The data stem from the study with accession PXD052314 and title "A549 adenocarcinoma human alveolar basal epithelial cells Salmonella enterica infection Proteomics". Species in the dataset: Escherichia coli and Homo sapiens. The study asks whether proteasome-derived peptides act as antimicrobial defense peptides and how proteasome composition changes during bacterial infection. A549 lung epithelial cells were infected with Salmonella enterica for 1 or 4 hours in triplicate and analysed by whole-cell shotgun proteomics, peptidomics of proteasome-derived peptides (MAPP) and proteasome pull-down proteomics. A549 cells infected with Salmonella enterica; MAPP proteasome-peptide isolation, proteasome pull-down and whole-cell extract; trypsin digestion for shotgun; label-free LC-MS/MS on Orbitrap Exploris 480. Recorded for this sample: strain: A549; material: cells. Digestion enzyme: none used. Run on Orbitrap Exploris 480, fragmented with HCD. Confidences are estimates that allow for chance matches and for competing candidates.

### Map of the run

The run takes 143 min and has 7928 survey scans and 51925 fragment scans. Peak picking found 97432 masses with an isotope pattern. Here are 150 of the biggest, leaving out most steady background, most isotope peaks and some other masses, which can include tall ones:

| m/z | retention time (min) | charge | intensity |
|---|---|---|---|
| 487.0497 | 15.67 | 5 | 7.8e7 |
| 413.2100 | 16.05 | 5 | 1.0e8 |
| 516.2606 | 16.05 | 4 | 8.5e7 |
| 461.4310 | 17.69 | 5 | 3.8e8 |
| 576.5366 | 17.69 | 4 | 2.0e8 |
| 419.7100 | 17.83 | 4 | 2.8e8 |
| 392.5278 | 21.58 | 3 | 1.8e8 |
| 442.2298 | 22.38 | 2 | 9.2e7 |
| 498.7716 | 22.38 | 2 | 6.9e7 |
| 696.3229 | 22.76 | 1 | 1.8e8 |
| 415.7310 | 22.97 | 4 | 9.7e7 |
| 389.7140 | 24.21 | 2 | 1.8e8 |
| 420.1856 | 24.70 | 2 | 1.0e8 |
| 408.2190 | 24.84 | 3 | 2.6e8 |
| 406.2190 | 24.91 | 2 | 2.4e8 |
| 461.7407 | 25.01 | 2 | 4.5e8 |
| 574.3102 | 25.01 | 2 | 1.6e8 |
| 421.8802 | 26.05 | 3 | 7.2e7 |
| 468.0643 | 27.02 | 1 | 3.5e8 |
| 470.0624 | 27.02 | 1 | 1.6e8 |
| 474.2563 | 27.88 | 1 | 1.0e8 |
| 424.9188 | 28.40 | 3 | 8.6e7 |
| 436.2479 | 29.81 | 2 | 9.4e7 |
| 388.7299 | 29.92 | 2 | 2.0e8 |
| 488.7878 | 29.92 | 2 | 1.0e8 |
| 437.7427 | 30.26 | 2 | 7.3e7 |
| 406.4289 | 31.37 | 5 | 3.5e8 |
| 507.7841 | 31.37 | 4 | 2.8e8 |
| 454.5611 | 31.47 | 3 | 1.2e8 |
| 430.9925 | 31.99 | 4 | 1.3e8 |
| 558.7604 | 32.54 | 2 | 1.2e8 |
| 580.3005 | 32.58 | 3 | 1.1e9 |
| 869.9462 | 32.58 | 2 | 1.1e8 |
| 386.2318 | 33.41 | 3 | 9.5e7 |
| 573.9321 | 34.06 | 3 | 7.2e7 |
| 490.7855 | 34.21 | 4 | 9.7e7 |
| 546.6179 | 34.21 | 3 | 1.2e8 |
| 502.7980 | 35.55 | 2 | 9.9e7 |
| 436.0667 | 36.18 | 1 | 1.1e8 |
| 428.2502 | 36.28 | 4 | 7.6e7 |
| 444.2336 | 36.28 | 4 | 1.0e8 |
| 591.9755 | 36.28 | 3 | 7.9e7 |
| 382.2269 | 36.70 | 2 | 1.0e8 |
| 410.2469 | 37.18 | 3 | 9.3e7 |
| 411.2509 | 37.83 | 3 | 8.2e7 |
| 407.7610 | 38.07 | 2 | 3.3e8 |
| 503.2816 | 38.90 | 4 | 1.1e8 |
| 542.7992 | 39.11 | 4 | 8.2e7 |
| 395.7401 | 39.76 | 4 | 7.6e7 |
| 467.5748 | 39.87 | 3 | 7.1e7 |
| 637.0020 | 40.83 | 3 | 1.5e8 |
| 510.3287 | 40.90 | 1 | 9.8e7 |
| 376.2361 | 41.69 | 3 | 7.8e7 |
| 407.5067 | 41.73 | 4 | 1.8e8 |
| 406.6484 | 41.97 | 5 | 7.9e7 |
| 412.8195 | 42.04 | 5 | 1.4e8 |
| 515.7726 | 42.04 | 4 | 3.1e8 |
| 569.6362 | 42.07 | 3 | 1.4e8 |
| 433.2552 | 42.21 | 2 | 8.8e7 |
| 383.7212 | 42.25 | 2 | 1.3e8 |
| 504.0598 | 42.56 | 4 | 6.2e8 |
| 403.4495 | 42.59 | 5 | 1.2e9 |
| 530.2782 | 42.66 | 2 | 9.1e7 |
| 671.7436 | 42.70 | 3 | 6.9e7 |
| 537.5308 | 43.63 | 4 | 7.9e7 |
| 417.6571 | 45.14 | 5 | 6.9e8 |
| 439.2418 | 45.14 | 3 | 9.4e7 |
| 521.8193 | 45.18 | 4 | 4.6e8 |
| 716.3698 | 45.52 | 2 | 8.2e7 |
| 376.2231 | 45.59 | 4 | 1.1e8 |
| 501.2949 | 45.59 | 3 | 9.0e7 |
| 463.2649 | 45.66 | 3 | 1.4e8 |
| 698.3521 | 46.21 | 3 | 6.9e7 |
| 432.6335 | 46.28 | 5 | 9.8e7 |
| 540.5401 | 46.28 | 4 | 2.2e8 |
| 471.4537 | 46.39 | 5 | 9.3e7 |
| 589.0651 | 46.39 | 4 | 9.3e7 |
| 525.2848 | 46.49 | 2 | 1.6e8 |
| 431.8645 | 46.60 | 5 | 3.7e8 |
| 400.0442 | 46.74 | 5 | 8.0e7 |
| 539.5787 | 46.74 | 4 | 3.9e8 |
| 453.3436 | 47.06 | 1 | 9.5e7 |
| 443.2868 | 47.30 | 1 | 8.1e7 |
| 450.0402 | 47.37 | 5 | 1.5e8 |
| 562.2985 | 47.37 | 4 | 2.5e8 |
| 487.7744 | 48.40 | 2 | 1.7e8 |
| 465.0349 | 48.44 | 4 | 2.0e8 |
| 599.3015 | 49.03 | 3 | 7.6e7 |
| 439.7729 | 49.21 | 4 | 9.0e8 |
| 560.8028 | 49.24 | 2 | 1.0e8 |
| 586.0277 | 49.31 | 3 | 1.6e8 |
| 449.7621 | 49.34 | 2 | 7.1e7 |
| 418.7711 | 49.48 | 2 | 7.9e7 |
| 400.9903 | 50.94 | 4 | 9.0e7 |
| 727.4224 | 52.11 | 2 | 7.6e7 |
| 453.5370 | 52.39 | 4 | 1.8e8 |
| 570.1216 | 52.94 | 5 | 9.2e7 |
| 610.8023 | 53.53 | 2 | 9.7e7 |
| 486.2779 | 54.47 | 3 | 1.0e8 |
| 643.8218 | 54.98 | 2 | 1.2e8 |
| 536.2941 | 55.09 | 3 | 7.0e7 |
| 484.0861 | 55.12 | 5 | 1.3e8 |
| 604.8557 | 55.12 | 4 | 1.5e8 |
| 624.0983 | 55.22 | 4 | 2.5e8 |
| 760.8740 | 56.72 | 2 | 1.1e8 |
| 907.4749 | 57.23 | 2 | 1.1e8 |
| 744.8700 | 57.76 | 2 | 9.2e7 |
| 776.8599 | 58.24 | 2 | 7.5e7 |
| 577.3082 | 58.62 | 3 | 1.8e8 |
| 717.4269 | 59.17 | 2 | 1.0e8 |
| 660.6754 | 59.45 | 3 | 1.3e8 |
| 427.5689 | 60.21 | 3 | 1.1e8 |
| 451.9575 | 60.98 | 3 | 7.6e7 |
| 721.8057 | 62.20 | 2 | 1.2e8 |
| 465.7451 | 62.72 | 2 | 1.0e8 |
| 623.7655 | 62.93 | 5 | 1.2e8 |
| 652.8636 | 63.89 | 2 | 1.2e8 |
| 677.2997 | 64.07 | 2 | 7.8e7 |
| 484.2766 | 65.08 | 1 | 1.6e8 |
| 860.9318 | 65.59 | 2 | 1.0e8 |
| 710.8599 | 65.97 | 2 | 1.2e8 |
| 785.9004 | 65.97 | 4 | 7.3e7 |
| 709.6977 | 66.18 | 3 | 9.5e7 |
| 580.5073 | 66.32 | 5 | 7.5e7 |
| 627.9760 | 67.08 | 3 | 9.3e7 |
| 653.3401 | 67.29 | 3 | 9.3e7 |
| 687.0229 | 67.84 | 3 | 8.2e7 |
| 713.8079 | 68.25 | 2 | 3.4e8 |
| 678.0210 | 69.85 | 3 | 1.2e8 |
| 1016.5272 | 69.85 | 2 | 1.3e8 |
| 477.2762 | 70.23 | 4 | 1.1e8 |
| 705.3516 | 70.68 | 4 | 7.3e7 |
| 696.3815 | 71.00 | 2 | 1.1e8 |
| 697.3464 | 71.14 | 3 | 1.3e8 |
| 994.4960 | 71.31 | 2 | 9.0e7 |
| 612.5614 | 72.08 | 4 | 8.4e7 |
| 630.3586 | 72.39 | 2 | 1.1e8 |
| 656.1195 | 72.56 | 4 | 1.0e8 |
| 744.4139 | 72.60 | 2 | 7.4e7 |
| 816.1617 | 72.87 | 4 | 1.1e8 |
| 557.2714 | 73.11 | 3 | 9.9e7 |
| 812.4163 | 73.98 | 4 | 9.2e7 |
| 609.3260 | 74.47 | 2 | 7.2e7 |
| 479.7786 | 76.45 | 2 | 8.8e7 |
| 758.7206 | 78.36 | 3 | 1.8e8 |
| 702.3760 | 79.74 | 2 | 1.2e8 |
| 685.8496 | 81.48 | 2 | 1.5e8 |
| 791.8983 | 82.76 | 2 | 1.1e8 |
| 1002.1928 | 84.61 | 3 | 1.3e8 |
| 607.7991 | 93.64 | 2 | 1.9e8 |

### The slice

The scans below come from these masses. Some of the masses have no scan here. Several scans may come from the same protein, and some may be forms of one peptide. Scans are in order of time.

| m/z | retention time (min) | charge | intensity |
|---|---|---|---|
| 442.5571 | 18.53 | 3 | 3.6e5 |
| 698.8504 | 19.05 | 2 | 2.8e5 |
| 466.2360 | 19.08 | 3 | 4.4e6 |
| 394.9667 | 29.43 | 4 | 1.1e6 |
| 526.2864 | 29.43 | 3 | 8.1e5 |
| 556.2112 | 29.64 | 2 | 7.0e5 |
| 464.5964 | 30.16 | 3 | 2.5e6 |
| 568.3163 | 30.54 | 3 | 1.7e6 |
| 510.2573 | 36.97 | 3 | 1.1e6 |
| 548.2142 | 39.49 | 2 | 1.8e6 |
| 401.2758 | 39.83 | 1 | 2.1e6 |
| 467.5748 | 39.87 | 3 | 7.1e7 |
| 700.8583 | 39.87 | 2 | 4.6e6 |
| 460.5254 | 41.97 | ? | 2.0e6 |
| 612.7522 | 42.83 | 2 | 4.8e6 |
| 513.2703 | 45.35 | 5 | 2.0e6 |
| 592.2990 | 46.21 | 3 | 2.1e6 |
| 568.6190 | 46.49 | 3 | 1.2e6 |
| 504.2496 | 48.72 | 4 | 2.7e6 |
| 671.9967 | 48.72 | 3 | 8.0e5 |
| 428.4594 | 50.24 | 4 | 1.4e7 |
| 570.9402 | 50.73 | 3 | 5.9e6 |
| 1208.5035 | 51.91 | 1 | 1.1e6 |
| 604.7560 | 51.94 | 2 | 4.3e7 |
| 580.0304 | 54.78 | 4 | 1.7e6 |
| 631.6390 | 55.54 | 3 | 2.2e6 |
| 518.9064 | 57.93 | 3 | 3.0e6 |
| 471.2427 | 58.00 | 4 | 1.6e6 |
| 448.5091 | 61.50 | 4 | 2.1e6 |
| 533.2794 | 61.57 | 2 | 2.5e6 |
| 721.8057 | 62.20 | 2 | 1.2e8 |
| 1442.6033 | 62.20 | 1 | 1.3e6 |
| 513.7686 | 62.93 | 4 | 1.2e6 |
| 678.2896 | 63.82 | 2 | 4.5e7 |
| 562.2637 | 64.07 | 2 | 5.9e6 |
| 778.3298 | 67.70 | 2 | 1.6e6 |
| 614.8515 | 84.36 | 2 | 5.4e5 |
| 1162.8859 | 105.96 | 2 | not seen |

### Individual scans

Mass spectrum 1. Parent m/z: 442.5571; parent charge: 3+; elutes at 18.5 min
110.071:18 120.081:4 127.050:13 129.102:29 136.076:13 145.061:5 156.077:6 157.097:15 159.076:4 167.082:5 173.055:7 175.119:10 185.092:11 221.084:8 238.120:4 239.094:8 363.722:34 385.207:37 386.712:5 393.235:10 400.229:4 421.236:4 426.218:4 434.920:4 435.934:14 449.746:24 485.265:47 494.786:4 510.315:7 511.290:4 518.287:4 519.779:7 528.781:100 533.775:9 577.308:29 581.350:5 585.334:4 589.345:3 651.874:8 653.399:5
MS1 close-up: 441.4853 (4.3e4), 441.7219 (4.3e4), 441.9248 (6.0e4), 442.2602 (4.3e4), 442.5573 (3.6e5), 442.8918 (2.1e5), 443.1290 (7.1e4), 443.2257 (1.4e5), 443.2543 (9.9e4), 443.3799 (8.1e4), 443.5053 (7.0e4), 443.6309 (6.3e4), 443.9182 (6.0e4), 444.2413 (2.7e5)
Proposed peptide: GDPSAGDGAAPRVR, probability 0.99
Ion assignments:
y1 +R	175.119
y7 2+	363.722
y8 2+ +D	421.236
y9 2+ +G	449.746
y10 2+ +A	485.265
y11 2+ +S	528.781
y12 2+ +P	577.308
y12 3+	385.207
b2 +GD	173.055
y4-NH3	510.315
y5-NH3	581.350
y11-H2O 2+	519.779
a2	145.061
internal-PS-CO	157.097
internal-SA	159.076
internal-PS-H2O	167.082
internal-PS	185.092

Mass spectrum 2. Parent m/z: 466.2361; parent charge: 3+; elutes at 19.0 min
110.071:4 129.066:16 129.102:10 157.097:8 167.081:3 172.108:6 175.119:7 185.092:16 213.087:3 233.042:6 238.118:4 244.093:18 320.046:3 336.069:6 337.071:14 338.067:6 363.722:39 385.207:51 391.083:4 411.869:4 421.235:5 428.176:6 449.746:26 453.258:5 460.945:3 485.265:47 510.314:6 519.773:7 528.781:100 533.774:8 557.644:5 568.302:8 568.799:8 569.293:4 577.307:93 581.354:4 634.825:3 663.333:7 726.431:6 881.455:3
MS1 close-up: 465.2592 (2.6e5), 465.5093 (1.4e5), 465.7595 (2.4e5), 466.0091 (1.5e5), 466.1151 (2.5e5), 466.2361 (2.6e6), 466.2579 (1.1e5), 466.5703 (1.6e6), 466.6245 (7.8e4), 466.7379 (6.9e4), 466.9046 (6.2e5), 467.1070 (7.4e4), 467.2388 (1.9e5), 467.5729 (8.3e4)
Against scan 1, the neutral mass is about 71.04 Da heavier. The peaks in common include scan 1's y1, y7 2+, y8 2+, y9 2+, y10 2+, y11 2+, y12 2+ and y12 3+. Shifted by that mass: that scan's b2 to 244.093 (b3 here).
Proposed peptide: AGDPSAGDGAAPRVR, probability 0.99
Ion assignments:
y1 +R	175.119
y7	726.431
y7 2+	363.722
y8 2+ +D	421.235
y9 2+ +G	449.746
y10 2+ +A	485.265
y11 2+ +S	528.781
y12 2+ +P	577.307
y12 3+	385.207
y13 2+ +D	634.825
y14 2+ +G	663.333
b2 +AG	129.066
b3 +D	244.093
b5 +PS	428.176
y4-NH3	510.314
y5-NH3	581.354
y9-NH3	881.455
y11-H2O 2+	519.773
y12-H2O 2+	568.302
y12-NH3 2+	568.799
internal-PS-CO	157.097
internal-PS-H2O	167.081
internal-PS	185.092
internal-DP	213.087

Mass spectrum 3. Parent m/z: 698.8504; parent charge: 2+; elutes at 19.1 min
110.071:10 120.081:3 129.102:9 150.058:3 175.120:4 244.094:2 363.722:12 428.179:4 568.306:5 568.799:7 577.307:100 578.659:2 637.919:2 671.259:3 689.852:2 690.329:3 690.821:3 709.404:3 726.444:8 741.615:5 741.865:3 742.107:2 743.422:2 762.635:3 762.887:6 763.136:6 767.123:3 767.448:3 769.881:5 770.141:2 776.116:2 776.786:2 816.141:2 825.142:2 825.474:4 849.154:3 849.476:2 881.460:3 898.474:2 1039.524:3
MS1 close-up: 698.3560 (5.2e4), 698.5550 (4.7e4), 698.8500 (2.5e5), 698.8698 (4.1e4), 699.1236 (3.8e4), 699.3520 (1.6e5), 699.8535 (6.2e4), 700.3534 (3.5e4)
The same neutral mass as scan 2, at another charge and at about the same time. Shared peaks include scan 2's b3, b5, y1, y7, y7 2+ and y12 2+.
Proposed peptide: AGDPSAGDGAAPRVR, probability 0.90
Ion assignments:
y1 +R	175.120
y7	726.444
y7 2+	363.722
y9 +GD	898.474
y12 2+ +PSA	577.307
b3 +AGD	244.094
b5 +PS	428.179
b8 +AGD	671.259
y7-NH3	709.404
y9-NH3	881.460
y11-NH3	1039.524
y12-H2O 2+	568.306
y12-NH3 2+	568.799
precursor-H2O 2+	689.852
precursor-NH3 2+	690.329

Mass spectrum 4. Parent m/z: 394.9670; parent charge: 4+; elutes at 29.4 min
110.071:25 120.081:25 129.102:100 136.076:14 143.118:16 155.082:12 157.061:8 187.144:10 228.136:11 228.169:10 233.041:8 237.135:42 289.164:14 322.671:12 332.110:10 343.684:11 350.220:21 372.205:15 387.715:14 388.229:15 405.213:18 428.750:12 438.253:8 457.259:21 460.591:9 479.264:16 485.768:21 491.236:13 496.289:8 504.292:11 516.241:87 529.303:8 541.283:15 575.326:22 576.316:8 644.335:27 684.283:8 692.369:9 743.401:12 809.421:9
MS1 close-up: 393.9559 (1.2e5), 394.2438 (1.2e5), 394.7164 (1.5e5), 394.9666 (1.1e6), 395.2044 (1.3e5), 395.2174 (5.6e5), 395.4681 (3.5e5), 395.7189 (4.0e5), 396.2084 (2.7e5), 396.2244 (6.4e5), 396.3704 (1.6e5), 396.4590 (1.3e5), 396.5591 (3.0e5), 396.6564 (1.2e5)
Proposed peptide: VHIEQGGLVKPERD, probability 0.99
Ion assignments:
y4	516.241
y5 +K	644.335
y5 2+	322.671
y6 +V	743.401
y6 2+	372.205
y7 2+ +L	428.750
y8 2+ +G	457.259
y9 2+ +G	485.768
b2 +VH	237.135
b3 +I	350.220
b4 +E	479.264
y10-NH3 2+	541.283
internal-GGL	228.136
internal-VK	228.169
H immonium	110.071

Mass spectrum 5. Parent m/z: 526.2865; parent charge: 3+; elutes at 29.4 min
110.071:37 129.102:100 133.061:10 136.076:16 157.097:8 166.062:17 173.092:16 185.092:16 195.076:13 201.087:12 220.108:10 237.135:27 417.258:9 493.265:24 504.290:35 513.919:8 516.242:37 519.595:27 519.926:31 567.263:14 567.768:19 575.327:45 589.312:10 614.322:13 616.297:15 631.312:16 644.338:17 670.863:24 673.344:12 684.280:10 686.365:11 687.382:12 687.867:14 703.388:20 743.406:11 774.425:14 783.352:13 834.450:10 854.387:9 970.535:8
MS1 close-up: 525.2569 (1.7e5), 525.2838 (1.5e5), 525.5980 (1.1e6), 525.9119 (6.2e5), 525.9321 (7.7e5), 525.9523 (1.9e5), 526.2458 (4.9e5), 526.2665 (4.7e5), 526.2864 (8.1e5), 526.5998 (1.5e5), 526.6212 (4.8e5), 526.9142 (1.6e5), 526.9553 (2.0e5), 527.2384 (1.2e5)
The same neutral mass as scan 4, in a different charge state and at about the same time. The peaks in common include scan 4's b2, y4, y5 and y6.
Proposed peptide: VHIEQGGLVKPERD, probability 0.90
Ion assignments:
y4	516.242
y5 +K	644.338
y6 +V	743.406
y9 +GGL	970.535
y11 2+ +EQ	614.322
y12 2+ +I	670.863
y13 3+ +H	493.265
b2 +VH	237.135
b8	834.450
b5-H2O	589.312
H immonium	110.071

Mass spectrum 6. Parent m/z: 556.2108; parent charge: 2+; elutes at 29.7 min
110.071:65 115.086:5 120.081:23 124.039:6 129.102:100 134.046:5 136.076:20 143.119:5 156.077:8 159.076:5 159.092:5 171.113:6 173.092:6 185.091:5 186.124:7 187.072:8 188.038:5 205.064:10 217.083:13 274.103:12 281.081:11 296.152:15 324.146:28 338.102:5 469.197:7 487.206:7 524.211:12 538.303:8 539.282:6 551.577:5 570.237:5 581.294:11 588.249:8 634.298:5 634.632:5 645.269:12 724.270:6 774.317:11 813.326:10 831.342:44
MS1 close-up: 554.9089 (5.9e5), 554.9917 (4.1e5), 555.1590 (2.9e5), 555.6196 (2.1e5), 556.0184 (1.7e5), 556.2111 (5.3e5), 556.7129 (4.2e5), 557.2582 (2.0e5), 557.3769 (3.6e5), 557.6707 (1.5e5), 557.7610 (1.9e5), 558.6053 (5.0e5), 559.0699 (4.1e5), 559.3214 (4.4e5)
Proposed peptide: HWYTGEGM[Oxidation]D, probability 0.99
Ion assignments:
y1 +D	134.046
y2 +M[Oxidation]	281.081
y3 +G	338.102
b2 +HW	324.146
b3 +Y	487.206
b4 +T	588.249
b5 +G	645.269
b6 +E	774.317
b7 +G	831.342
y2-CH4SO	217.083
y3-CH4SO	274.103
b3-H2O	469.197
b4-H2O	570.237
b7-H2O	813.326
a2	296.152
precursor-CH4SO 2+	524.211
internal-TG	159.076
internal-GE	187.072
internal-GM[Oxidation]	205.064
H immonium	110.071
Y immonium	136.076
W immonium	159.092

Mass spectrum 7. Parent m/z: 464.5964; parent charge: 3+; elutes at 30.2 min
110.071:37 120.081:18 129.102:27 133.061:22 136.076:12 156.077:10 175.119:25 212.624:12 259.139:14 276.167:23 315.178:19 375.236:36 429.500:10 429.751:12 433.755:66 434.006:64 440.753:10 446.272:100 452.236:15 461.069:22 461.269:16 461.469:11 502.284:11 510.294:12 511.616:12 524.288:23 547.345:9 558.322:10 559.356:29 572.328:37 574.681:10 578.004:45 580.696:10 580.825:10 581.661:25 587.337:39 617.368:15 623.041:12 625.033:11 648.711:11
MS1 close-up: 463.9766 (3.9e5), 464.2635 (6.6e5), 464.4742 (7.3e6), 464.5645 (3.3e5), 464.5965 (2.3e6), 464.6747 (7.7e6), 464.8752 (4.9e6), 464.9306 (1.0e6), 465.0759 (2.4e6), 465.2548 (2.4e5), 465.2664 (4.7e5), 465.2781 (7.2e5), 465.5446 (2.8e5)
Proposed peptide: no peptide assigned

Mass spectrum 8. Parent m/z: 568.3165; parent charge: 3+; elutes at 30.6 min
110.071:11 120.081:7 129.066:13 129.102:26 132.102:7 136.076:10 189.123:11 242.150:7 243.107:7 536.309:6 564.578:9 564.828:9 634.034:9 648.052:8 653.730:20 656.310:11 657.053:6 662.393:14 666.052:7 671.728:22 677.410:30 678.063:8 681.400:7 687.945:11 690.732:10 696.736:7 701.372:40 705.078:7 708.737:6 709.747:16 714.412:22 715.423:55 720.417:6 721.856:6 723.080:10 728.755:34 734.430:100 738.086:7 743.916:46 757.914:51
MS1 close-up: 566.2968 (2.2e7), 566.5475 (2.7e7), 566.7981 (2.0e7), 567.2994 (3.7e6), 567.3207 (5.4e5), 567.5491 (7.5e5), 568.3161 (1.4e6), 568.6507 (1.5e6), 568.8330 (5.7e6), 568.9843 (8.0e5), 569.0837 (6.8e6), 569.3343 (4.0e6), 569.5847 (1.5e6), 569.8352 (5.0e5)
Proposed peptide: AANRLRKEGGQYGLVA, probability 0.60 / another sequence or form, probability 0.40
Ion assignments:
y2 +VA	189.123
b13 2+	701.372
b14 2+ +L	757.914
Y immonium	136.076

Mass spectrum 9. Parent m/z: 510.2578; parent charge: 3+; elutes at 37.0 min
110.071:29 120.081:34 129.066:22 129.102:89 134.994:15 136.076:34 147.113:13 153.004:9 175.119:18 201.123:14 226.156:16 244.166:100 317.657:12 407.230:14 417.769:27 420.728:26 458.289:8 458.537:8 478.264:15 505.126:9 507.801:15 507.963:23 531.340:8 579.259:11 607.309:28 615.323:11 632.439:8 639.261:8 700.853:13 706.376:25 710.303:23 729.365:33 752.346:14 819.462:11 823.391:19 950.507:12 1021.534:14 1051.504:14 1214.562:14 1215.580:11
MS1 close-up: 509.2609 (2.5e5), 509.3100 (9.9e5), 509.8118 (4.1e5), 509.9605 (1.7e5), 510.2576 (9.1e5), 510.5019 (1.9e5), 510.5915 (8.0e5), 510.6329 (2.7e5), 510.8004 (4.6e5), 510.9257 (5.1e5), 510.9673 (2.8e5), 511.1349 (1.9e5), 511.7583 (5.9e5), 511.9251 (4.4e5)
Proposed peptide: AGGQGHAMIVEAYPK, probability 0.99
Ion assignments:
y1 +K	147.113
y2 +P	244.166
y3 +Y	407.230
y4 +A	478.264
y5 +E	607.309
y6 +V	706.376
y7 +I	819.462
y8 +M	950.507
y9 +A	1021.534
y13 2+	700.853
y14 2+ +G	729.365
b2 +AG	129.066
b7	579.259
b8 +M	710.303
b9 +I	823.391
b11 +VE	1051.504
y1-H2O	129.102
y2-H2O	226.156
H immonium	110.071
Y immonium	136.076

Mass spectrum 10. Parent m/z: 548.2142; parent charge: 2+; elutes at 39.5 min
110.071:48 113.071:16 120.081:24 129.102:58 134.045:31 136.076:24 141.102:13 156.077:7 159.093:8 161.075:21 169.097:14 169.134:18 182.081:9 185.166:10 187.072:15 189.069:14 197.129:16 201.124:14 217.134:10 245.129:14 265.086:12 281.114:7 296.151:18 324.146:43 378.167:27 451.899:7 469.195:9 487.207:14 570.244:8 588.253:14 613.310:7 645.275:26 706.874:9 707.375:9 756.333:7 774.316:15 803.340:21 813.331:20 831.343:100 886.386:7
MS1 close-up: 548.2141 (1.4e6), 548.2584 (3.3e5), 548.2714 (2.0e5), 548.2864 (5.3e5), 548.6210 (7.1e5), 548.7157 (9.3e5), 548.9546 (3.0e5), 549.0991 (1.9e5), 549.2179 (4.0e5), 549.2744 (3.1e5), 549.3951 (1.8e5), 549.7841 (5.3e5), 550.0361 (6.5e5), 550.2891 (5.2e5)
Compared with scan 6, this peptide measures about 15.99 Da lighter. Shared peaks include scan 6's b2, b3, b4, b5, b6, b7 and y1. Shifted by that mass: scan 6's y2 to 265.086.
Proposed peptide: HWYTGEGMD, probability 0.99
Ion assignments:
y1 +D	134.045
y2 +M	265.086
b2 +HW	324.146
b3 +Y	487.207
b4 +T	588.253
b5 +G	645.275
b6 +E	774.316
b7 +G	831.343
b3-H2O	469.195
b4-H2O	570.244
b7-H2O	813.331
a2	296.151
a7	803.340
internal-GM-CO	161.075
internal-GE	187.072
internal-GM	189.069
H immonium	110.071
Y immonium	136.076
W immonium	159.093

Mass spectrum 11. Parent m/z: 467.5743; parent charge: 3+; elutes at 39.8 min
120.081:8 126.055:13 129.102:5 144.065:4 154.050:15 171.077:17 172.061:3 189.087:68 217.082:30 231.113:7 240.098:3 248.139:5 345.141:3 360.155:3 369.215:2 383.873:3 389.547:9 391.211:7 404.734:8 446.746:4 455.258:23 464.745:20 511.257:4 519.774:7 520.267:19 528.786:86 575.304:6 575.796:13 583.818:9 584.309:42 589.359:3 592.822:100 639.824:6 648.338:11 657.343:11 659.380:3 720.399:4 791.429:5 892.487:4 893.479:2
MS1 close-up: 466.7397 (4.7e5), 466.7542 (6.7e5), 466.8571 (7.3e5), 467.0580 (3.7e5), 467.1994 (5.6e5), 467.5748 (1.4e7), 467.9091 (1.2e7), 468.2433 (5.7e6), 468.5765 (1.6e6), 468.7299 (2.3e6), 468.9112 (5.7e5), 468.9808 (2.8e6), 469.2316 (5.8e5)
Proposed peptide: SEQFTAMFRRK, probability 0.99
Ion assignments:
y5 2+	369.215
y6 2+ +A	404.734
y7 2+ +T	455.258
y9 2+ +QF	592.822
y10 2+ +E	657.343
b2 +SE	217.082
b3 +Q	345.141
y1-H2O	129.102
y4-NH3	589.359
y5-NH3	720.399
y6-NH3	791.429
y7-NH3	892.487
y7-NH3 2+	446.746
y9-H2O 2+	583.818
y9-NH3 2+	584.309
y10-H2O 2+	648.338
a2	189.087
F immonium	120.081

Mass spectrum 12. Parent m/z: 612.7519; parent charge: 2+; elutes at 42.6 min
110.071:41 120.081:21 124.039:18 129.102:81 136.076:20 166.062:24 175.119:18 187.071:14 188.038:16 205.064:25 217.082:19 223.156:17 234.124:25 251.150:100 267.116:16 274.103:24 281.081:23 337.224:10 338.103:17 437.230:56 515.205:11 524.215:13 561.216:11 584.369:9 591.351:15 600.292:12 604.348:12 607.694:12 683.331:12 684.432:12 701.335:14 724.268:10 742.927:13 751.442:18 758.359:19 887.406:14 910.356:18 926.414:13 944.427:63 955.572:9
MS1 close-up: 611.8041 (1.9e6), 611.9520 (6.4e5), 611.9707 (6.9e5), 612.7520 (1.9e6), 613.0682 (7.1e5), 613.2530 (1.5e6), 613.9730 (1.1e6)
Compared with scan 6, the neutral mass is about 113.08 Da heavier. Shared peaks include that scan's y2 and y3. Shifted by that mass: scan 6's b2 to 437.230 (b3 here), b3 to 600.292 (b4 here), b4 to 701.335 (b5 here), b5 to 758.359 (b6 here), b6 to 887.406 (b7 here).
Proposed peptide: LHWYTGEGM[Oxidation]D, probability 0.99
Ion assignments:
y2 +M[Oxidation]D	281.081
y3 +G	338.103
b2 +LH	251.150
b3 +W	437.230
b4 +Y	600.292
b5 +T	701.335
b6 +G	758.359
b7 +E	887.406
b8 +G	944.427
y2-CH4SO	217.082
y3-CH4SO	274.103
y6-CH4SO	561.216
y8-CH4SO	910.356
b5-H2O	683.331
b8-H2O	926.414
a2	223.156
internal-GE	187.071
internal-GM[Oxidation]	205.064
H immonium	110.071
Y immonium	136.076

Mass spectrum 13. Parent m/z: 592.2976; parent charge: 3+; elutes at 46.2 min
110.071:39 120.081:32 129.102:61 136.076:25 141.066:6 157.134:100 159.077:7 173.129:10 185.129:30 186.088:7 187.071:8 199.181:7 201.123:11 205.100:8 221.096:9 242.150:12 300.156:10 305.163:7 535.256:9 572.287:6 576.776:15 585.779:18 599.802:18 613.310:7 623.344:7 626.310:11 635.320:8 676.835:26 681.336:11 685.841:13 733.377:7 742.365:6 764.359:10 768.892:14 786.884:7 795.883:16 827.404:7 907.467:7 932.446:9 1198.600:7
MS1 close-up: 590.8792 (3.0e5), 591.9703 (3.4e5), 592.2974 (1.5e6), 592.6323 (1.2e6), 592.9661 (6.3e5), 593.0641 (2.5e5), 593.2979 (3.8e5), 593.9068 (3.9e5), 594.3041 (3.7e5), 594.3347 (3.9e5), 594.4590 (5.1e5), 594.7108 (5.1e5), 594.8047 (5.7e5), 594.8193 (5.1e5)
Proposed peptide: ALGAGFSDKTPAHTVTMA, probability 0.60 / another sequence or form, probability 0.40
Ion assignments:
y2 +MA	221.096
y8	827.404
y16 2+	795.883
b2 +AL	185.129
b3 +G	242.150
y16-H2O 2+	786.884
b16-H2O 2+	768.892
a2	157.134
internal-TV-CO	173.129
internal-GAG	186.088
internal-TV	201.123
H immonium	110.071
F immonium	120.081

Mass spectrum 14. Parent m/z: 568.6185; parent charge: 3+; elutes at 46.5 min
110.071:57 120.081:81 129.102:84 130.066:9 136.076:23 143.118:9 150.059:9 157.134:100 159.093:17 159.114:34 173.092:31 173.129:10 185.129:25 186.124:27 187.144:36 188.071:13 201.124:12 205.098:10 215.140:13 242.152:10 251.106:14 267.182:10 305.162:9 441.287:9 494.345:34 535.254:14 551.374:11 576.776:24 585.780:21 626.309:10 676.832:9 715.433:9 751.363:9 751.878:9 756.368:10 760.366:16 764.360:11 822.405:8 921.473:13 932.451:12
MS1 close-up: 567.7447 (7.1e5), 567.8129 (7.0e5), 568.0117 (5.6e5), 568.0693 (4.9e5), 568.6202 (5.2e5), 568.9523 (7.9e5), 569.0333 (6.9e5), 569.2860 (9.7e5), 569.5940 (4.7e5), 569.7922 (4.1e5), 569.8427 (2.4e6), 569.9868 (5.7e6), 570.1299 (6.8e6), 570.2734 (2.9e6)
Proposed peptide: ALGAGFSDKTPAHTVTM, probability 0.90
Ion assignments:
y1 +M	150.059
y2 +T	251.106
y7	756.368
y15 2+	760.366
b2 +AL	185.129
b3 +G	242.152
y11-NH3 2+	585.780
y15-H2O 2+	751.363
a2	157.134
internal-TV-CO	173.129
internal-TV	201.124
internal-GF	205.098
H immonium	110.071
F immonium	120.081

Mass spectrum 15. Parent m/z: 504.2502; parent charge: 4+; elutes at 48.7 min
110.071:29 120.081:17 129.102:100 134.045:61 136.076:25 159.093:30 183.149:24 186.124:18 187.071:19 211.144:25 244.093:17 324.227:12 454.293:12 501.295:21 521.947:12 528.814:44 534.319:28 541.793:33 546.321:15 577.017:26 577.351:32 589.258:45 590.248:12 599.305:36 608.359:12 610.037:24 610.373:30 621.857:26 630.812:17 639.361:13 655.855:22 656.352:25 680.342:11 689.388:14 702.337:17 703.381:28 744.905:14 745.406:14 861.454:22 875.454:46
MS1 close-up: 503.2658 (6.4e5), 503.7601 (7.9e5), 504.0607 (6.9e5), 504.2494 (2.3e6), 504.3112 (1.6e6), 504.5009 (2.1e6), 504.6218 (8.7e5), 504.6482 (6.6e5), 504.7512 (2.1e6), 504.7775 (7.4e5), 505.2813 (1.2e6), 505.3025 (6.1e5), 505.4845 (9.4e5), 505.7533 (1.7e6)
Proposed peptide: FRRKAFLHWYTGEGMD, probability 0.90
Ion assignments:
y1 +D	134.045
b8 2+	528.814
b9 2+ +W	621.857
b10 2+ +Y	703.381
b12 3+ +TG	521.947
b14 2+ +EG	875.454
b11-H2O 2+	744.905
b11-NH3 2+	745.406
internal-GEG	244.093
H immonium	110.071
F immonium	120.081
Y immonium	136.076
W immonium	159.093

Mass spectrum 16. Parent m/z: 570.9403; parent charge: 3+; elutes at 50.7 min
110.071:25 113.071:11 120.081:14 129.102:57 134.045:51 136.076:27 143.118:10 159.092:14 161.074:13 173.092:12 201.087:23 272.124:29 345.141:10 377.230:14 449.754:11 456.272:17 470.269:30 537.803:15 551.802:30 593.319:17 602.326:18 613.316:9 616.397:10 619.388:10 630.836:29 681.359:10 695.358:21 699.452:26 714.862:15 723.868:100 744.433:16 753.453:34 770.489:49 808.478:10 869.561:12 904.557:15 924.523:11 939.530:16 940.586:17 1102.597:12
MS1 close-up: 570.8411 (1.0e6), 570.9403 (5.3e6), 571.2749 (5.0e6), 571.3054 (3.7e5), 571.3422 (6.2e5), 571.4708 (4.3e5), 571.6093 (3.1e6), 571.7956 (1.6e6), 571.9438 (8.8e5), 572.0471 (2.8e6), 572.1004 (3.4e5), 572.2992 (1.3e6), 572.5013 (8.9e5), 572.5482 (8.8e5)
Compared with scan 15, the neutral mass is about 303.17 Da lighter. Shared peaks include scan 15's y1. Shifted by that mass, divided by the ion's charge: scan 15's b8 2+ to 377.230 (b6 2+ here), b9 2+ to 470.269 (b7 2+ here), b10 2+ to 551.802 (b8 2+ here), b14 2+ to 723.868 (b12 2+ here).
Proposed peptide: RKAFLHWYTGEGMD, probability 0.98
Ion assignments:
y1 +D	134.045
b5	616.397
b6 +H	753.453
b6 2+	377.230
b7 +W	939.530
b7 2+	470.269
b8 +Y	1102.597
b8 2+	551.802
b9 2+ +T	602.326
b10 2+ +G	630.836
b11 2+ +E	695.358
b12 2+ +G	723.868
b9-H2O 2+	593.319
b12-H2O 2+	714.862
internal-TGEG	345.141
H immonium	110.071
F immonium	120.081
Y immonium	136.076
W immonium	159.092

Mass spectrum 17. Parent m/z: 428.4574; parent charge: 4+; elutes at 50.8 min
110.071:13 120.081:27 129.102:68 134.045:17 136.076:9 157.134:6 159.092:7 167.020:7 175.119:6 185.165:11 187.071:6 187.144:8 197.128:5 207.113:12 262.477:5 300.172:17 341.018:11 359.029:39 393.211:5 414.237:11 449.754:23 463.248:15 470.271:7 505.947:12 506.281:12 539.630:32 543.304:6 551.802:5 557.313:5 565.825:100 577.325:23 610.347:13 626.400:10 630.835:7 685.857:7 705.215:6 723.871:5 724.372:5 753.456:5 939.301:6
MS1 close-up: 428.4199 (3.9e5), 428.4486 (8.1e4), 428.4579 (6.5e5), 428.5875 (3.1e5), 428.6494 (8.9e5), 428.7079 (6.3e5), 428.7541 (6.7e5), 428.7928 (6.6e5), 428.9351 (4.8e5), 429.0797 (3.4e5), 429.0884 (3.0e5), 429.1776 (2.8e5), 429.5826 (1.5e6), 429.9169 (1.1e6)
Same neutral mass as scan 16, in a different charge state and at about the same time. The peaks in common include scan 16's b6, b7 2+, b8 2+, b10 2+, b12 2+ and y1.
Proposed peptide: RKAFLHWYTGEGMD, probability 0.90
Ion assignments:
y1 +D	134.045
b6	753.456
b7 2+ +W	470.271
b8 2+ +Y	551.802
b10 2+ +TG	630.835
b12 2+ +EG	723.871
H immonium	110.071
F immonium	120.081
Y immonium	136.076
W immonium	159.092
b12 2+ iso1	724.372

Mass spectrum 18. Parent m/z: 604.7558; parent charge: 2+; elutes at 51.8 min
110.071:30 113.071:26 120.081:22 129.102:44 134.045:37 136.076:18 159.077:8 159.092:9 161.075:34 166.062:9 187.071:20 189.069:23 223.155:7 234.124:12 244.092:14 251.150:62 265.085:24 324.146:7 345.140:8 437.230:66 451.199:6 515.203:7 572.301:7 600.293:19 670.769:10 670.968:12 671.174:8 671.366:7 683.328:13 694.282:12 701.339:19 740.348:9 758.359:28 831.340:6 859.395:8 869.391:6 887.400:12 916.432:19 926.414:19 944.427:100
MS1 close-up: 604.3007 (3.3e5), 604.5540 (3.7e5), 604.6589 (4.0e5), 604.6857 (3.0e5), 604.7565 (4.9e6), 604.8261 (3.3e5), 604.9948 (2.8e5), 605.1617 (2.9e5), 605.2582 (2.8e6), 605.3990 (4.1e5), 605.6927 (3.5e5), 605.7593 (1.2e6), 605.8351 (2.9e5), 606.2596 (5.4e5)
Against scan 12, this peptide measures about 15.99 Da lighter. Shared peaks include that scan's b2, b3, b4, b5, b6, b7 and b8. Shifted by that mass: that scan's y2 to 265.085.
Proposed peptide: LHWYTGEGMD, probability 0.99
Ion assignments:
y1 +D	134.045
y2 +M	265.085
b2 +LH	251.150
b3 +W	437.230
b4 +Y	600.293
b5 +T	701.339
b6 +G	758.359
b7 +E	887.400
b8 +G	944.427
b5-H2O	683.328
b6-H2O	740.348
b7-H2O	869.391
b8-H2O	926.414
a2	223.155
a4	572.301
a8	916.432
internal-TG	159.077
internal-GM-CO	161.075
internal-GE	187.071
internal-GM	189.069
internal-GEG	244.092
internal-HW	324.146
internal-TGEG	345.140
internal-WYT	451.199
H immonium	110.071
Y immonium	136.076
W immonium	159.092

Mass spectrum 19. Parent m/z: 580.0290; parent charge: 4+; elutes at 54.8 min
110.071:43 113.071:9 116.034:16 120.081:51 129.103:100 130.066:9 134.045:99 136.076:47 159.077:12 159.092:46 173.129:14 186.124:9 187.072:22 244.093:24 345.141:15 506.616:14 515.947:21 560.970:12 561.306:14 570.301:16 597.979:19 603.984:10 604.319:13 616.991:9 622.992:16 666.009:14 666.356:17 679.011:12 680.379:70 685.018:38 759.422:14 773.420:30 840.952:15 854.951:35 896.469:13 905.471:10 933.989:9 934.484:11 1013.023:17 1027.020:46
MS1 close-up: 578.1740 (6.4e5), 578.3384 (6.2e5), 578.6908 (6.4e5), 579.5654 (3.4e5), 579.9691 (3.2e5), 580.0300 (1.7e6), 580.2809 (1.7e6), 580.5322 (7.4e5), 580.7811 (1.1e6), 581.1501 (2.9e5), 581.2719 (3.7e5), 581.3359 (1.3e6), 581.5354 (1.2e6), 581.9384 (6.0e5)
Relative to scan 15, the neutral mass is about 303.12 Da heavier. Shared peaks include scan 15's y1. Shifted by that mass, divided by the ion's charge: scan 15's b8 2+ to 680.379 (b11 2+ here), b9 2+ to 773.420 (b12 2+ here), b10 2+ to 854.951 (b13 2+ here), b12 3+ to 622.992 (b15 3+ here), b14 2+ to 1027.020 (b17 2+ here).
Proposed peptide: TAMFRRKAFLHWYTGEGMD, probability 0.90
Ion assignments:
y1 +D	134.045
b11 2+	680.379
b12 2+ +W	773.420
b12 3+	515.947
b13 2+ +Y	854.951
b13 3+	570.301
b14 2+ +T	905.471
b14 3+	603.984
b15 2+ +G	933.989
b15 3+	622.992
b16 3+ +E	666.009
b17 2+ +G	1027.020
b17 3+	685.018
y1-H2O	116.034
b14-H2O 2+	896.469
internal-TG	159.077
internal-GE	187.072
internal-GEG	244.093
internal-TGEG	345.141
H immonium	110.071
F immonium	120.081
Y immonium	136.076
W immonium	159.092
b14 3+ iso1	604.319
b15 2+ iso1	934.484

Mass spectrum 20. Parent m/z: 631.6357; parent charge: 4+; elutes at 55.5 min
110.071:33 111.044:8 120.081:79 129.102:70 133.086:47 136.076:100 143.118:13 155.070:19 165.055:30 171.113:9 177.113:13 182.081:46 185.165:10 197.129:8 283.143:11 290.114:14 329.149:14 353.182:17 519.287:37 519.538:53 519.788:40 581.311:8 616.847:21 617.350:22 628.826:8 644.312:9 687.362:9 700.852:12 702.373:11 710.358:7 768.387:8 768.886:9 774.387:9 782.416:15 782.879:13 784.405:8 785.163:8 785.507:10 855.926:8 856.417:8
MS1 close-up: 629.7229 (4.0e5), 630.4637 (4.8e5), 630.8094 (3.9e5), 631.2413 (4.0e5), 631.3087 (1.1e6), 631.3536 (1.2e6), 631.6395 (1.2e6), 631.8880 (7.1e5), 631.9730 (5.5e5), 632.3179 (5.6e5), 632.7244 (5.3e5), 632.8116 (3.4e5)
Proposed peptide: unassigned

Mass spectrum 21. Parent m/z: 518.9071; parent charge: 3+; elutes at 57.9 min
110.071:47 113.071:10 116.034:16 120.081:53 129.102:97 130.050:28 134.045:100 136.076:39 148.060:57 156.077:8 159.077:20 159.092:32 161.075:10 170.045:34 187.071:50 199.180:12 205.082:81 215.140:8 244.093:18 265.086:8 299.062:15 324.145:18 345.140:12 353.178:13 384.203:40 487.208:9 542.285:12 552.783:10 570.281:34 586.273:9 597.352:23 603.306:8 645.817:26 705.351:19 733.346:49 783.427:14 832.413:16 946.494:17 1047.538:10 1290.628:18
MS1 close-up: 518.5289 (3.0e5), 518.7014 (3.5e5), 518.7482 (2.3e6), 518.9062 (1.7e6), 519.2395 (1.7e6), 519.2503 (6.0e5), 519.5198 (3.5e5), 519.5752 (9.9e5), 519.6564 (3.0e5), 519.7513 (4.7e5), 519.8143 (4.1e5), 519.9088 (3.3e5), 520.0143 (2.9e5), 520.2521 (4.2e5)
Compared with scan 16, this peptide measures about 156.10 Da lighter. Shared peaks include that scan's y1. Moved by the same mass, divided by the ion's charge: scan 16's b6 to 597.352 (b5 here), b7 to 783.427 (b6 here), b8 to 946.494 (b7 here), b10 2+ to 552.783 (b9 2+ here), b12 2+ to 645.817 (b11 2+ here).
Proposed peptide: KAFLHWYTGEGMD, probability 0.99
Ion assignments:
y1 +D	134.045
y2 +M	265.086
b5	597.352
b6 +W	783.427
b7 +Y	946.494
b8 +T	1047.538
b9 2+ +G	552.783
b11 +EG	1290.628
b11 2+	645.817
y1-H2O	116.034
internal-GEG	244.093
internal-TGEG	345.140
internal-HWY	487.208
H immonium	110.071
F immonium	120.081
Y immonium	136.076
W immonium	159.092
Likely co-fragmented peptide: FVHWYVGE [z=2] - y1 148.060, y2 205.082, b3 384.203, b4 570.281, b5 733.346, b6 832.413

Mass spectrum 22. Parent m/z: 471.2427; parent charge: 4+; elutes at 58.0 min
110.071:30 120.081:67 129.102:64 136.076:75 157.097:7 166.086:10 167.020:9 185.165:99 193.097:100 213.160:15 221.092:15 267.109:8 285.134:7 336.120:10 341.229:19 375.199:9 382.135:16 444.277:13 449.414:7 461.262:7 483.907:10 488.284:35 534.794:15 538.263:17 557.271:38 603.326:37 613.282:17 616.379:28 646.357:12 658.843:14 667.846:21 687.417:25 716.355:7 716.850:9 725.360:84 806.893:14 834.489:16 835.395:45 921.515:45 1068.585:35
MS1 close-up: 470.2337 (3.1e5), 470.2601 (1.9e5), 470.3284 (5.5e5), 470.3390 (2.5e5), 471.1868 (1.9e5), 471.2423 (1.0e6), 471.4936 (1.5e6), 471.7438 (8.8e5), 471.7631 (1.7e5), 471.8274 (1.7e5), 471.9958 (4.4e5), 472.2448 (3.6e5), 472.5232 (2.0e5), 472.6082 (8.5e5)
Proposed peptide: LVGYDEHFSFAKLREA, probability 0.99
Ion assignments:
y3 +REA	375.199
y4 +L	488.284
y5 +K	616.379
y6 +A	687.417
y7 +F	834.489
y8 +S	921.515
y8 2+	461.262
y9 +F	1068.585
y9 2+	534.794
y10 2+ +H	603.326
y11 2+ +E	667.846
y12 2+ +D	725.360
y12 3+	483.907
y13 2+ +Y	806.893
y13 3+	538.263
y14 2+ +G	835.395
y14 3+	557.271
b2 +LV	213.160
y11-H2O 2+	658.843
y12-H2O 2+	716.355
y12-NH3 2+	716.850
a2	185.165
internal-VG-CO	129.102
internal-VG	157.097
internal-GY-CO	193.097
internal-GY	221.092
internal-EH	267.109
internal-HF	285.134
internal-GYD	336.120
internal-DEH	382.135
H immonium	110.071
F immonium	120.081
Y immonium	136.076

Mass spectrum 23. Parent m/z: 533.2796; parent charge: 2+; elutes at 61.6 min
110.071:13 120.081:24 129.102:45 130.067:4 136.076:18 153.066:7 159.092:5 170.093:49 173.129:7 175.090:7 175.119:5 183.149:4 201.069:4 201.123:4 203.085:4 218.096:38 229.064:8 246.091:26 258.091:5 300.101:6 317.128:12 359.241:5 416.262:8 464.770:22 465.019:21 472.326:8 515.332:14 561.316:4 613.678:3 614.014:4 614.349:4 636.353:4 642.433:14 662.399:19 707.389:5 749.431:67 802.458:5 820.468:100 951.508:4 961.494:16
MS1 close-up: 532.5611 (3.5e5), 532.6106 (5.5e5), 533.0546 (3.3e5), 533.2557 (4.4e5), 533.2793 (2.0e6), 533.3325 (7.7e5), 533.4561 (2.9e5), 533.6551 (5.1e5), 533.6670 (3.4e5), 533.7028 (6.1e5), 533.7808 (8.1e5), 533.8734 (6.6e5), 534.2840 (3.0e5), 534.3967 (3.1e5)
Proposed peptide: NMASFVRQL, probability 0.99
Ion assignments:
y3 +RQL	416.262
y4 +V	515.332
y5 +F	662.399
y6 +S	749.431
y7 +A	820.468
y8 +M	951.508
b2 +NM	246.091
b3 +A	317.128
y7-H2O	802.458
b2-NH3	229.064
b3-NH3	300.101
a2	218.096
internal-MA-CO	175.090
internal-MA	203.085
F immonium	120.081

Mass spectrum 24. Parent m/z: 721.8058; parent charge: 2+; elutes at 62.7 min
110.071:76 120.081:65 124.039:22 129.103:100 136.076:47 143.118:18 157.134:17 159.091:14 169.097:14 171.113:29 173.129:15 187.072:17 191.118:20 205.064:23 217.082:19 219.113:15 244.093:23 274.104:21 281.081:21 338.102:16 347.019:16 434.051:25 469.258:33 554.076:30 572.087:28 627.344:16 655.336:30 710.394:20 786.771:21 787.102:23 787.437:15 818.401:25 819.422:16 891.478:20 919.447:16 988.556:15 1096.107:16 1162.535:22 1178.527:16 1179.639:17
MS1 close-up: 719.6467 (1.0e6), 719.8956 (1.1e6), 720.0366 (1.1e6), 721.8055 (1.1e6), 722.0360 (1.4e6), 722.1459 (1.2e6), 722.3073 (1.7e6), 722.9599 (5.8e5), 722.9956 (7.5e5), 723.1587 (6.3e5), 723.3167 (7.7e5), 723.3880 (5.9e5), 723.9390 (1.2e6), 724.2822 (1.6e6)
Relative to scan 12, this peptide measures about 218.11 Da heavier. Recurring here: scan 12's y2 and y3. Moved by the same mass: scan 12's b2 to 469.258 (b4 here), b3 to 655.336 (b5 here), b4 to 818.401 (b6 here), b5 to 919.447 (b7 here), b8 to 1162.535 (b10 here).
Proposed peptide: AFLHWYTGEGM[Oxidation]D, probability 0.99
Ion assignments:
y2 +M[Oxidation]D	281.081
y3 +G	338.102
b2 +AF	219.113
b4 +LH	469.258
b5 +W	655.336
b6 +Y	818.401
b7 +T	919.447
b10 +GEG	1162.535
y2-CH4SO	217.082
y3-CH4SO	274.104
a2	191.118
a5	627.344
internal-GEG	244.093
H immonium	110.071
F immonium	120.081
Y immonium	136.076
W immonium	159.091

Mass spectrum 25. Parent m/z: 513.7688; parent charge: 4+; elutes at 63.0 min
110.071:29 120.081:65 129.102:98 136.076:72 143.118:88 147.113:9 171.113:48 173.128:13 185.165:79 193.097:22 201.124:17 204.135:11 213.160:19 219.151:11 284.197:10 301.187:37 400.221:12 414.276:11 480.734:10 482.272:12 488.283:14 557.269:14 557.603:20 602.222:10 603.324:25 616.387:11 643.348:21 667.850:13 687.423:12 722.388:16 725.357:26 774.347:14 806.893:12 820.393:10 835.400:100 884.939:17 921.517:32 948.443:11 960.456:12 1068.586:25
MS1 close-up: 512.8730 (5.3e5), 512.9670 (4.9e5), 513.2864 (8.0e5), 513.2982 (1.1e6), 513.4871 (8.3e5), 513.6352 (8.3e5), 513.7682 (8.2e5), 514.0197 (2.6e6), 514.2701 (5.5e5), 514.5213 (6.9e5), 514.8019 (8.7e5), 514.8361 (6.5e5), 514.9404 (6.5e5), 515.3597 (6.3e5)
Compared with scan 22, this peptide measures about 170.10 Da heavier. Shared peaks include scan 22's y8, y9, y10 2+, y11 2+, y12 2+, y13 2+, y14 2+ and y14 3+.
Proposed peptide: AVLVGYDEHFSFAKLREA, probability 0.99
Ion assignments:
y4	488.283
y5 +K	616.387
y6 +A	687.423
y8 +SF	921.517
y9 +F	1068.586
y10 2+ +H	603.324
y11 2+ +E	667.850
y12 2+ +D	725.357
y13 2+ +Y	806.893
y14 2+ +G	835.400
y14 3+	557.269
y15 2+ +V	884.939
b2 +AV	171.113
b3 +L	284.197
a2	143.118
internal-VL-CO	185.165
internal-VL	213.160
H immonium	110.071
F immonium	120.081
Y immonium	136.076
y14 3+ iso1	557.603

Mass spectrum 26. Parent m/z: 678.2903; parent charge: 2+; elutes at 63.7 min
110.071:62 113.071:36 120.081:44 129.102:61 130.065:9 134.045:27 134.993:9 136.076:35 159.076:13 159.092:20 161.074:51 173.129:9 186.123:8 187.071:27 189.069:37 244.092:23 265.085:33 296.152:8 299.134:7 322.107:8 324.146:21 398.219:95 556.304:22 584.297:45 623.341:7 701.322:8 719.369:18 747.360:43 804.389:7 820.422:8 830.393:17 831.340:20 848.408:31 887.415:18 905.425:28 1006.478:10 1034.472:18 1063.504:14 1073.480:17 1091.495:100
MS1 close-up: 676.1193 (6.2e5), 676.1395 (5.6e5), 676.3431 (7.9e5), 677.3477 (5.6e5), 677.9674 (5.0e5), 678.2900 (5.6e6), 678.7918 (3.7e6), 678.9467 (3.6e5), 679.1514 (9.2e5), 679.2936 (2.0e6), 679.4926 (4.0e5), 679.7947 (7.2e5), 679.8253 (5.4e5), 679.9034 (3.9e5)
Relative to scan 18, this peptide measures about 147.07 Da heavier. The peaks in common include that scan's y1 and y2. Moved by the same mass: that scan's b2 to 398.219 (b3 here), b3 to 584.297 (b4 here), b4 to 747.360 (b5 here), b5 to 848.408 (b6 here), b6 to 905.425 (b7 here).
Proposed peptide: FLHWYTGEGMD, probability 0.99
Ion assignments:
y1 +D	134.045
y2 +M	265.085
y3 +G	322.107
b3 +FLH	398.219
b4 +W	584.297
b5 +Y	747.360
b6 +T	848.408
b7 +G	905.425
b8 +E	1034.472
b9 +G	1091.495
b6-H2O	830.393
b7-H2O	887.415
b9-H2O	1073.480
a4	556.304
a5	719.369
a8	1006.478
a9	1063.504
internal-TG	159.076
internal-GM-CO	161.074
internal-GE	187.071
internal-GM	189.069
internal-GEG	244.092
internal-HW-CO	296.152
internal-HW	324.146
H immonium	110.071
F immonium	120.081
Y immonium	136.076
W immonium	159.092

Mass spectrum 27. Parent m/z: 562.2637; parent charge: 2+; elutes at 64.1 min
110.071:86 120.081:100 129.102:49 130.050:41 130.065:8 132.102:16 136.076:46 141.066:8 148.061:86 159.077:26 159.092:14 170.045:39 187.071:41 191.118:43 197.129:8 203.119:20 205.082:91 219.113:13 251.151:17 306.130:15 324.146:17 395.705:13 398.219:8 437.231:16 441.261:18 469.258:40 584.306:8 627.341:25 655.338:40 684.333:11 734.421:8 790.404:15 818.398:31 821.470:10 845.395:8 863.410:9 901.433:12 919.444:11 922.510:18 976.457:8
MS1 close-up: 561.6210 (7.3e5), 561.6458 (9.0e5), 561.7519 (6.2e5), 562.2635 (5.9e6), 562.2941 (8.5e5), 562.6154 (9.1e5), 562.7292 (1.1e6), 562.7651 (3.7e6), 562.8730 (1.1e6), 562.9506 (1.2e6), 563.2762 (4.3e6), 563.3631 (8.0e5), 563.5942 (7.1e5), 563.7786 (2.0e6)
Compared with scan 24, the neutral mass is about 319.08 Da lighter. The peaks in common include that scan's b2, b4, b5, b6 and b7.
Proposed peptide: AFLHWYTGE, probability 0.99
Ion assignments:
y1 +E	148.061
y2 +G	205.082
y3 +T	306.130
b2 +AF	219.113
b4 +LH	469.258
b5 +W	655.338
b6 +Y	818.398
b7 +T	919.444
b8 +G	976.457
y1-H2O	130.050
y2-H2O	187.071
b7-H2O	901.433
a2	191.118
a4	441.261
a5	627.341
a6	790.404
internal-TG-H2O	141.066
internal-TG	159.077
internal-LH	251.151
internal-HW	324.146
internal-FLH	398.219
internal-LHW	437.231
H immonium	110.071
F immonium	120.081
Y immonium	136.076
W immonium	159.092

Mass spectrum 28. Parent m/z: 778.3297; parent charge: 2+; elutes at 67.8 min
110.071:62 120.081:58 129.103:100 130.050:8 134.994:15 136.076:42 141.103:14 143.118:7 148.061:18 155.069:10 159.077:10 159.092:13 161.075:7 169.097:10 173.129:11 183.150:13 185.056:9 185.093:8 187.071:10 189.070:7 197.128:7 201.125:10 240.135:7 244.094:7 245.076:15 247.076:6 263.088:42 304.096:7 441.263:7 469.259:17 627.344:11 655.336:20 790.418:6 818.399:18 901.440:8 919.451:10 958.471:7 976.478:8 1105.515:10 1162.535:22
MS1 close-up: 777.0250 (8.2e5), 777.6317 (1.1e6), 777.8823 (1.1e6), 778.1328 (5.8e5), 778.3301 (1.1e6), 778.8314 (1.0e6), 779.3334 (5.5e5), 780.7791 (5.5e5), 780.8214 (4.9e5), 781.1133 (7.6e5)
Relative to scan 27, the neutral mass is about 432.13 Da heavier. Recurring here: that scan's b4, b5, b6, b7, b8 and y1.
Proposed peptide: AFLHWYTGEGMDE, probability 0.99
Ion assignments:
y1 +E	148.061
y2 +D	263.088
b4	469.259
b5 +W	655.336
b6 +Y	818.399
b7 +T	919.451
b8 +G	976.478
b9 +E	1105.515
b10 +G	1162.535
y1-H2O	130.050
y2-H2O	245.076
b7-H2O	901.440
b8-H2O	958.471
a4	441.263
a5	627.344
internal-TG	159.077
internal-GM-CO	161.075
internal-GE	187.071
internal-GM	189.070
internal-GEG	244.094
internal-MD	247.076
internal-GMD	304.096
H immonium	110.071
F immonium	120.081
Y immonium	136.076
W immonium	159.092

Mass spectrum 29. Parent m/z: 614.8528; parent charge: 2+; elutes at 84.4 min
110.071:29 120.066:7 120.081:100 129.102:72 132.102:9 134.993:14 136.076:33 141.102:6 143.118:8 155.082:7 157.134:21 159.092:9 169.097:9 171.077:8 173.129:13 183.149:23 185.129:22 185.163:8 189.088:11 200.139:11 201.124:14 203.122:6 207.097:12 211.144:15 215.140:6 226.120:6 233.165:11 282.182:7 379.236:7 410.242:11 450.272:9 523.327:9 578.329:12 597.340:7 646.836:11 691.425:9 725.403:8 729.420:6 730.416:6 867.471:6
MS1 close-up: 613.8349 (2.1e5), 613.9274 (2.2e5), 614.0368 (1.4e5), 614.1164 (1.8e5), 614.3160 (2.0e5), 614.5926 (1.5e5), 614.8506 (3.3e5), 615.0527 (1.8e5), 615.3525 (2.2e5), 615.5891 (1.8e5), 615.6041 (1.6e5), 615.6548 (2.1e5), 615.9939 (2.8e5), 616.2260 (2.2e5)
Proposed peptide: ALFPAPLAQIST, probability 0.90
Ion assignments:
y1 +T	120.066
y2 +S	207.097
y7	729.420
b2 +AL	185.129
b6	597.340
y2-H2O	189.088
a2	157.134
internal-APL	282.182
internal-PAPL	379.236
internal-PLAQ	410.242
internal-PAPLA	450.272
internal-PLAQI	523.327
internal-PAPLAQ	578.329
F immonium	120.081

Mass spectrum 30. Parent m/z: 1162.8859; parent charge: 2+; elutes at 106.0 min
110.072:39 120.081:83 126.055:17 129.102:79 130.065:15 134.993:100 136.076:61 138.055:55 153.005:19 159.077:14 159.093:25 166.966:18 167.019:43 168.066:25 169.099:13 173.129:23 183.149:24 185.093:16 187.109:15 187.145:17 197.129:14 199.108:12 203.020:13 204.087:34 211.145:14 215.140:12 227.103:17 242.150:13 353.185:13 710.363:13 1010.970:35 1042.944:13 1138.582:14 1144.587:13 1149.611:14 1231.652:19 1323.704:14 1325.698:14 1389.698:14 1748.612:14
Proposed peptide: not identified

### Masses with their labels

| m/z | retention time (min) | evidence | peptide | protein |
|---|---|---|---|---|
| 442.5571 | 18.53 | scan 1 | GDPSAGDGAAPRVR | PDXP |
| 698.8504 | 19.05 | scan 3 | AGDPSAGDGAAPRVR | PDXP |
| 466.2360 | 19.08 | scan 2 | AGDPSAGDGAAPRVR | PDXP |
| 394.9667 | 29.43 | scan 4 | VHIEQGGLVKPERD | HSF1 |
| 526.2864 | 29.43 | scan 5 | VHIEQGGLVKPERD | HSF1 |
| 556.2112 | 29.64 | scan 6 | HWYTGEGM[Oxidation]D | TUBB (or a close relative) |
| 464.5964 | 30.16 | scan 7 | unassigned | - |
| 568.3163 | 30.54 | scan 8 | AANRLRKEGGQYGLVA (uncertain) | HADHB, if the peptide is right |
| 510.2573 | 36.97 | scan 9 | AGGQGHAMIVEAYPK | HADHB |
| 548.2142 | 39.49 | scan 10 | HWYTGEGMD | TUBB (or a close relative) |
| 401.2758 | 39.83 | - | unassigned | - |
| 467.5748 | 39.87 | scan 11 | SEQFTAMFRRK | TUBB (or a close relative) |
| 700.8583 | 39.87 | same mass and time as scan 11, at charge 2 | SEQFTAMFRRK | TUBB (or a close relative) |
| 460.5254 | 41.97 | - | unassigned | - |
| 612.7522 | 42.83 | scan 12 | LHWYTGEGM[Oxidation]D | TUBB (or a close relative) |
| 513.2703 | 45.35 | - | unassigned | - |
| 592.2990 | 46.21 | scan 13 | ALGAGFSDKTPAHTVTMA (uncertain) | HADHB, if the peptide is right |
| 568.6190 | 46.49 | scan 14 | ALGAGFSDKTPAHTVTM | HADHB |
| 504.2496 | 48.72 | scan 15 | FRRKAFLHWYTGEGMD | TUBB (or a close relative) |
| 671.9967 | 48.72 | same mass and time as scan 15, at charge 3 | FRRKAFLHWYTGEGMD | TUBB (or a close relative) |
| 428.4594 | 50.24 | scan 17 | RKAFLHWYTGEGMD | TUBB (or a close relative) |
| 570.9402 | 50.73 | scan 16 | RKAFLHWYTGEGMD | TUBB (or a close relative) |
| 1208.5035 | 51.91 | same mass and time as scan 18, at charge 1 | LHWYTGEGMD | TUBB (or a close relative) |
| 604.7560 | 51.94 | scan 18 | LHWYTGEGMD | TUBB (or a close relative) |
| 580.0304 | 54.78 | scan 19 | TAMFRRKAFLHWYTGEGMD | TUBB (or a close relative) |
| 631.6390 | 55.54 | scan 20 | unassigned | - |
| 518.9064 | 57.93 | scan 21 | KAFLHWYTGEGMD | TUBB (or a close relative) |
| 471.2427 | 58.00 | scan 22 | LVGYDEHFSFAKLREA | PDXP |
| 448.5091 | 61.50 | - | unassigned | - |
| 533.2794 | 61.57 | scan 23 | NMASFVRQL | HSF1 (or a close relative) |
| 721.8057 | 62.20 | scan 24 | AFLHWYTGEGM[Oxidation]D | TUBB (or a close relative) |
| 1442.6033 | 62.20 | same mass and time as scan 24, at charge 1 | AFLHWYTGEGM[Oxidation]D | TUBB (or a close relative) |
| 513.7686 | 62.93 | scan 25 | AVLVGYDEHFSFAKLREA | PDXP |
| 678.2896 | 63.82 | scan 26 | FLHWYTGEGMD | TUBB (or a close relative) |
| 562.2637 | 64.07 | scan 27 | AFLHWYTGE | TUBB (or a close relative) |
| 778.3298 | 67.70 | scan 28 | AFLHWYTGEGMDE | TUBB (or a close relative) |
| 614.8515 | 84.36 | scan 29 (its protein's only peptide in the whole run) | ALFPAPLAQIST | RNF214 (rests on one peptide) |
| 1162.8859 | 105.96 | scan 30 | unassigned | - |

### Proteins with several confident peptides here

- Scans 1, 2, 3, 22 and 25: 4 peptides of Chronophin (PDXP, Q96GD0). These scans cover residues 130-162 of its 296 residues.
- Scans 4, 5 and 23: 2 peptides of Heat shock factor protein 1 (HSF1, Q00613). These scans cover residues 65-73 and 82-95 of its 529 residues. 1 of the peptides could also come from a close relative.
- Scans 6, 10, 11, 12, 15, 16, 17, 18, 19, 21, 24, 26, 27 and 28: 11 peptides of Tubulin beta chain (TUBB, P07437). These scans cover residues 382-405 of its 444 residues. Each could also come from a close relative.
- Scans 9 and 14: 2 peptides of Trifunctional enzyme subunit beta, mitochondrial (HADHB, P55084). These scans cover residues 120-136 and 460-474 of its 474 residues. Scans 8 and 13 may belong here too.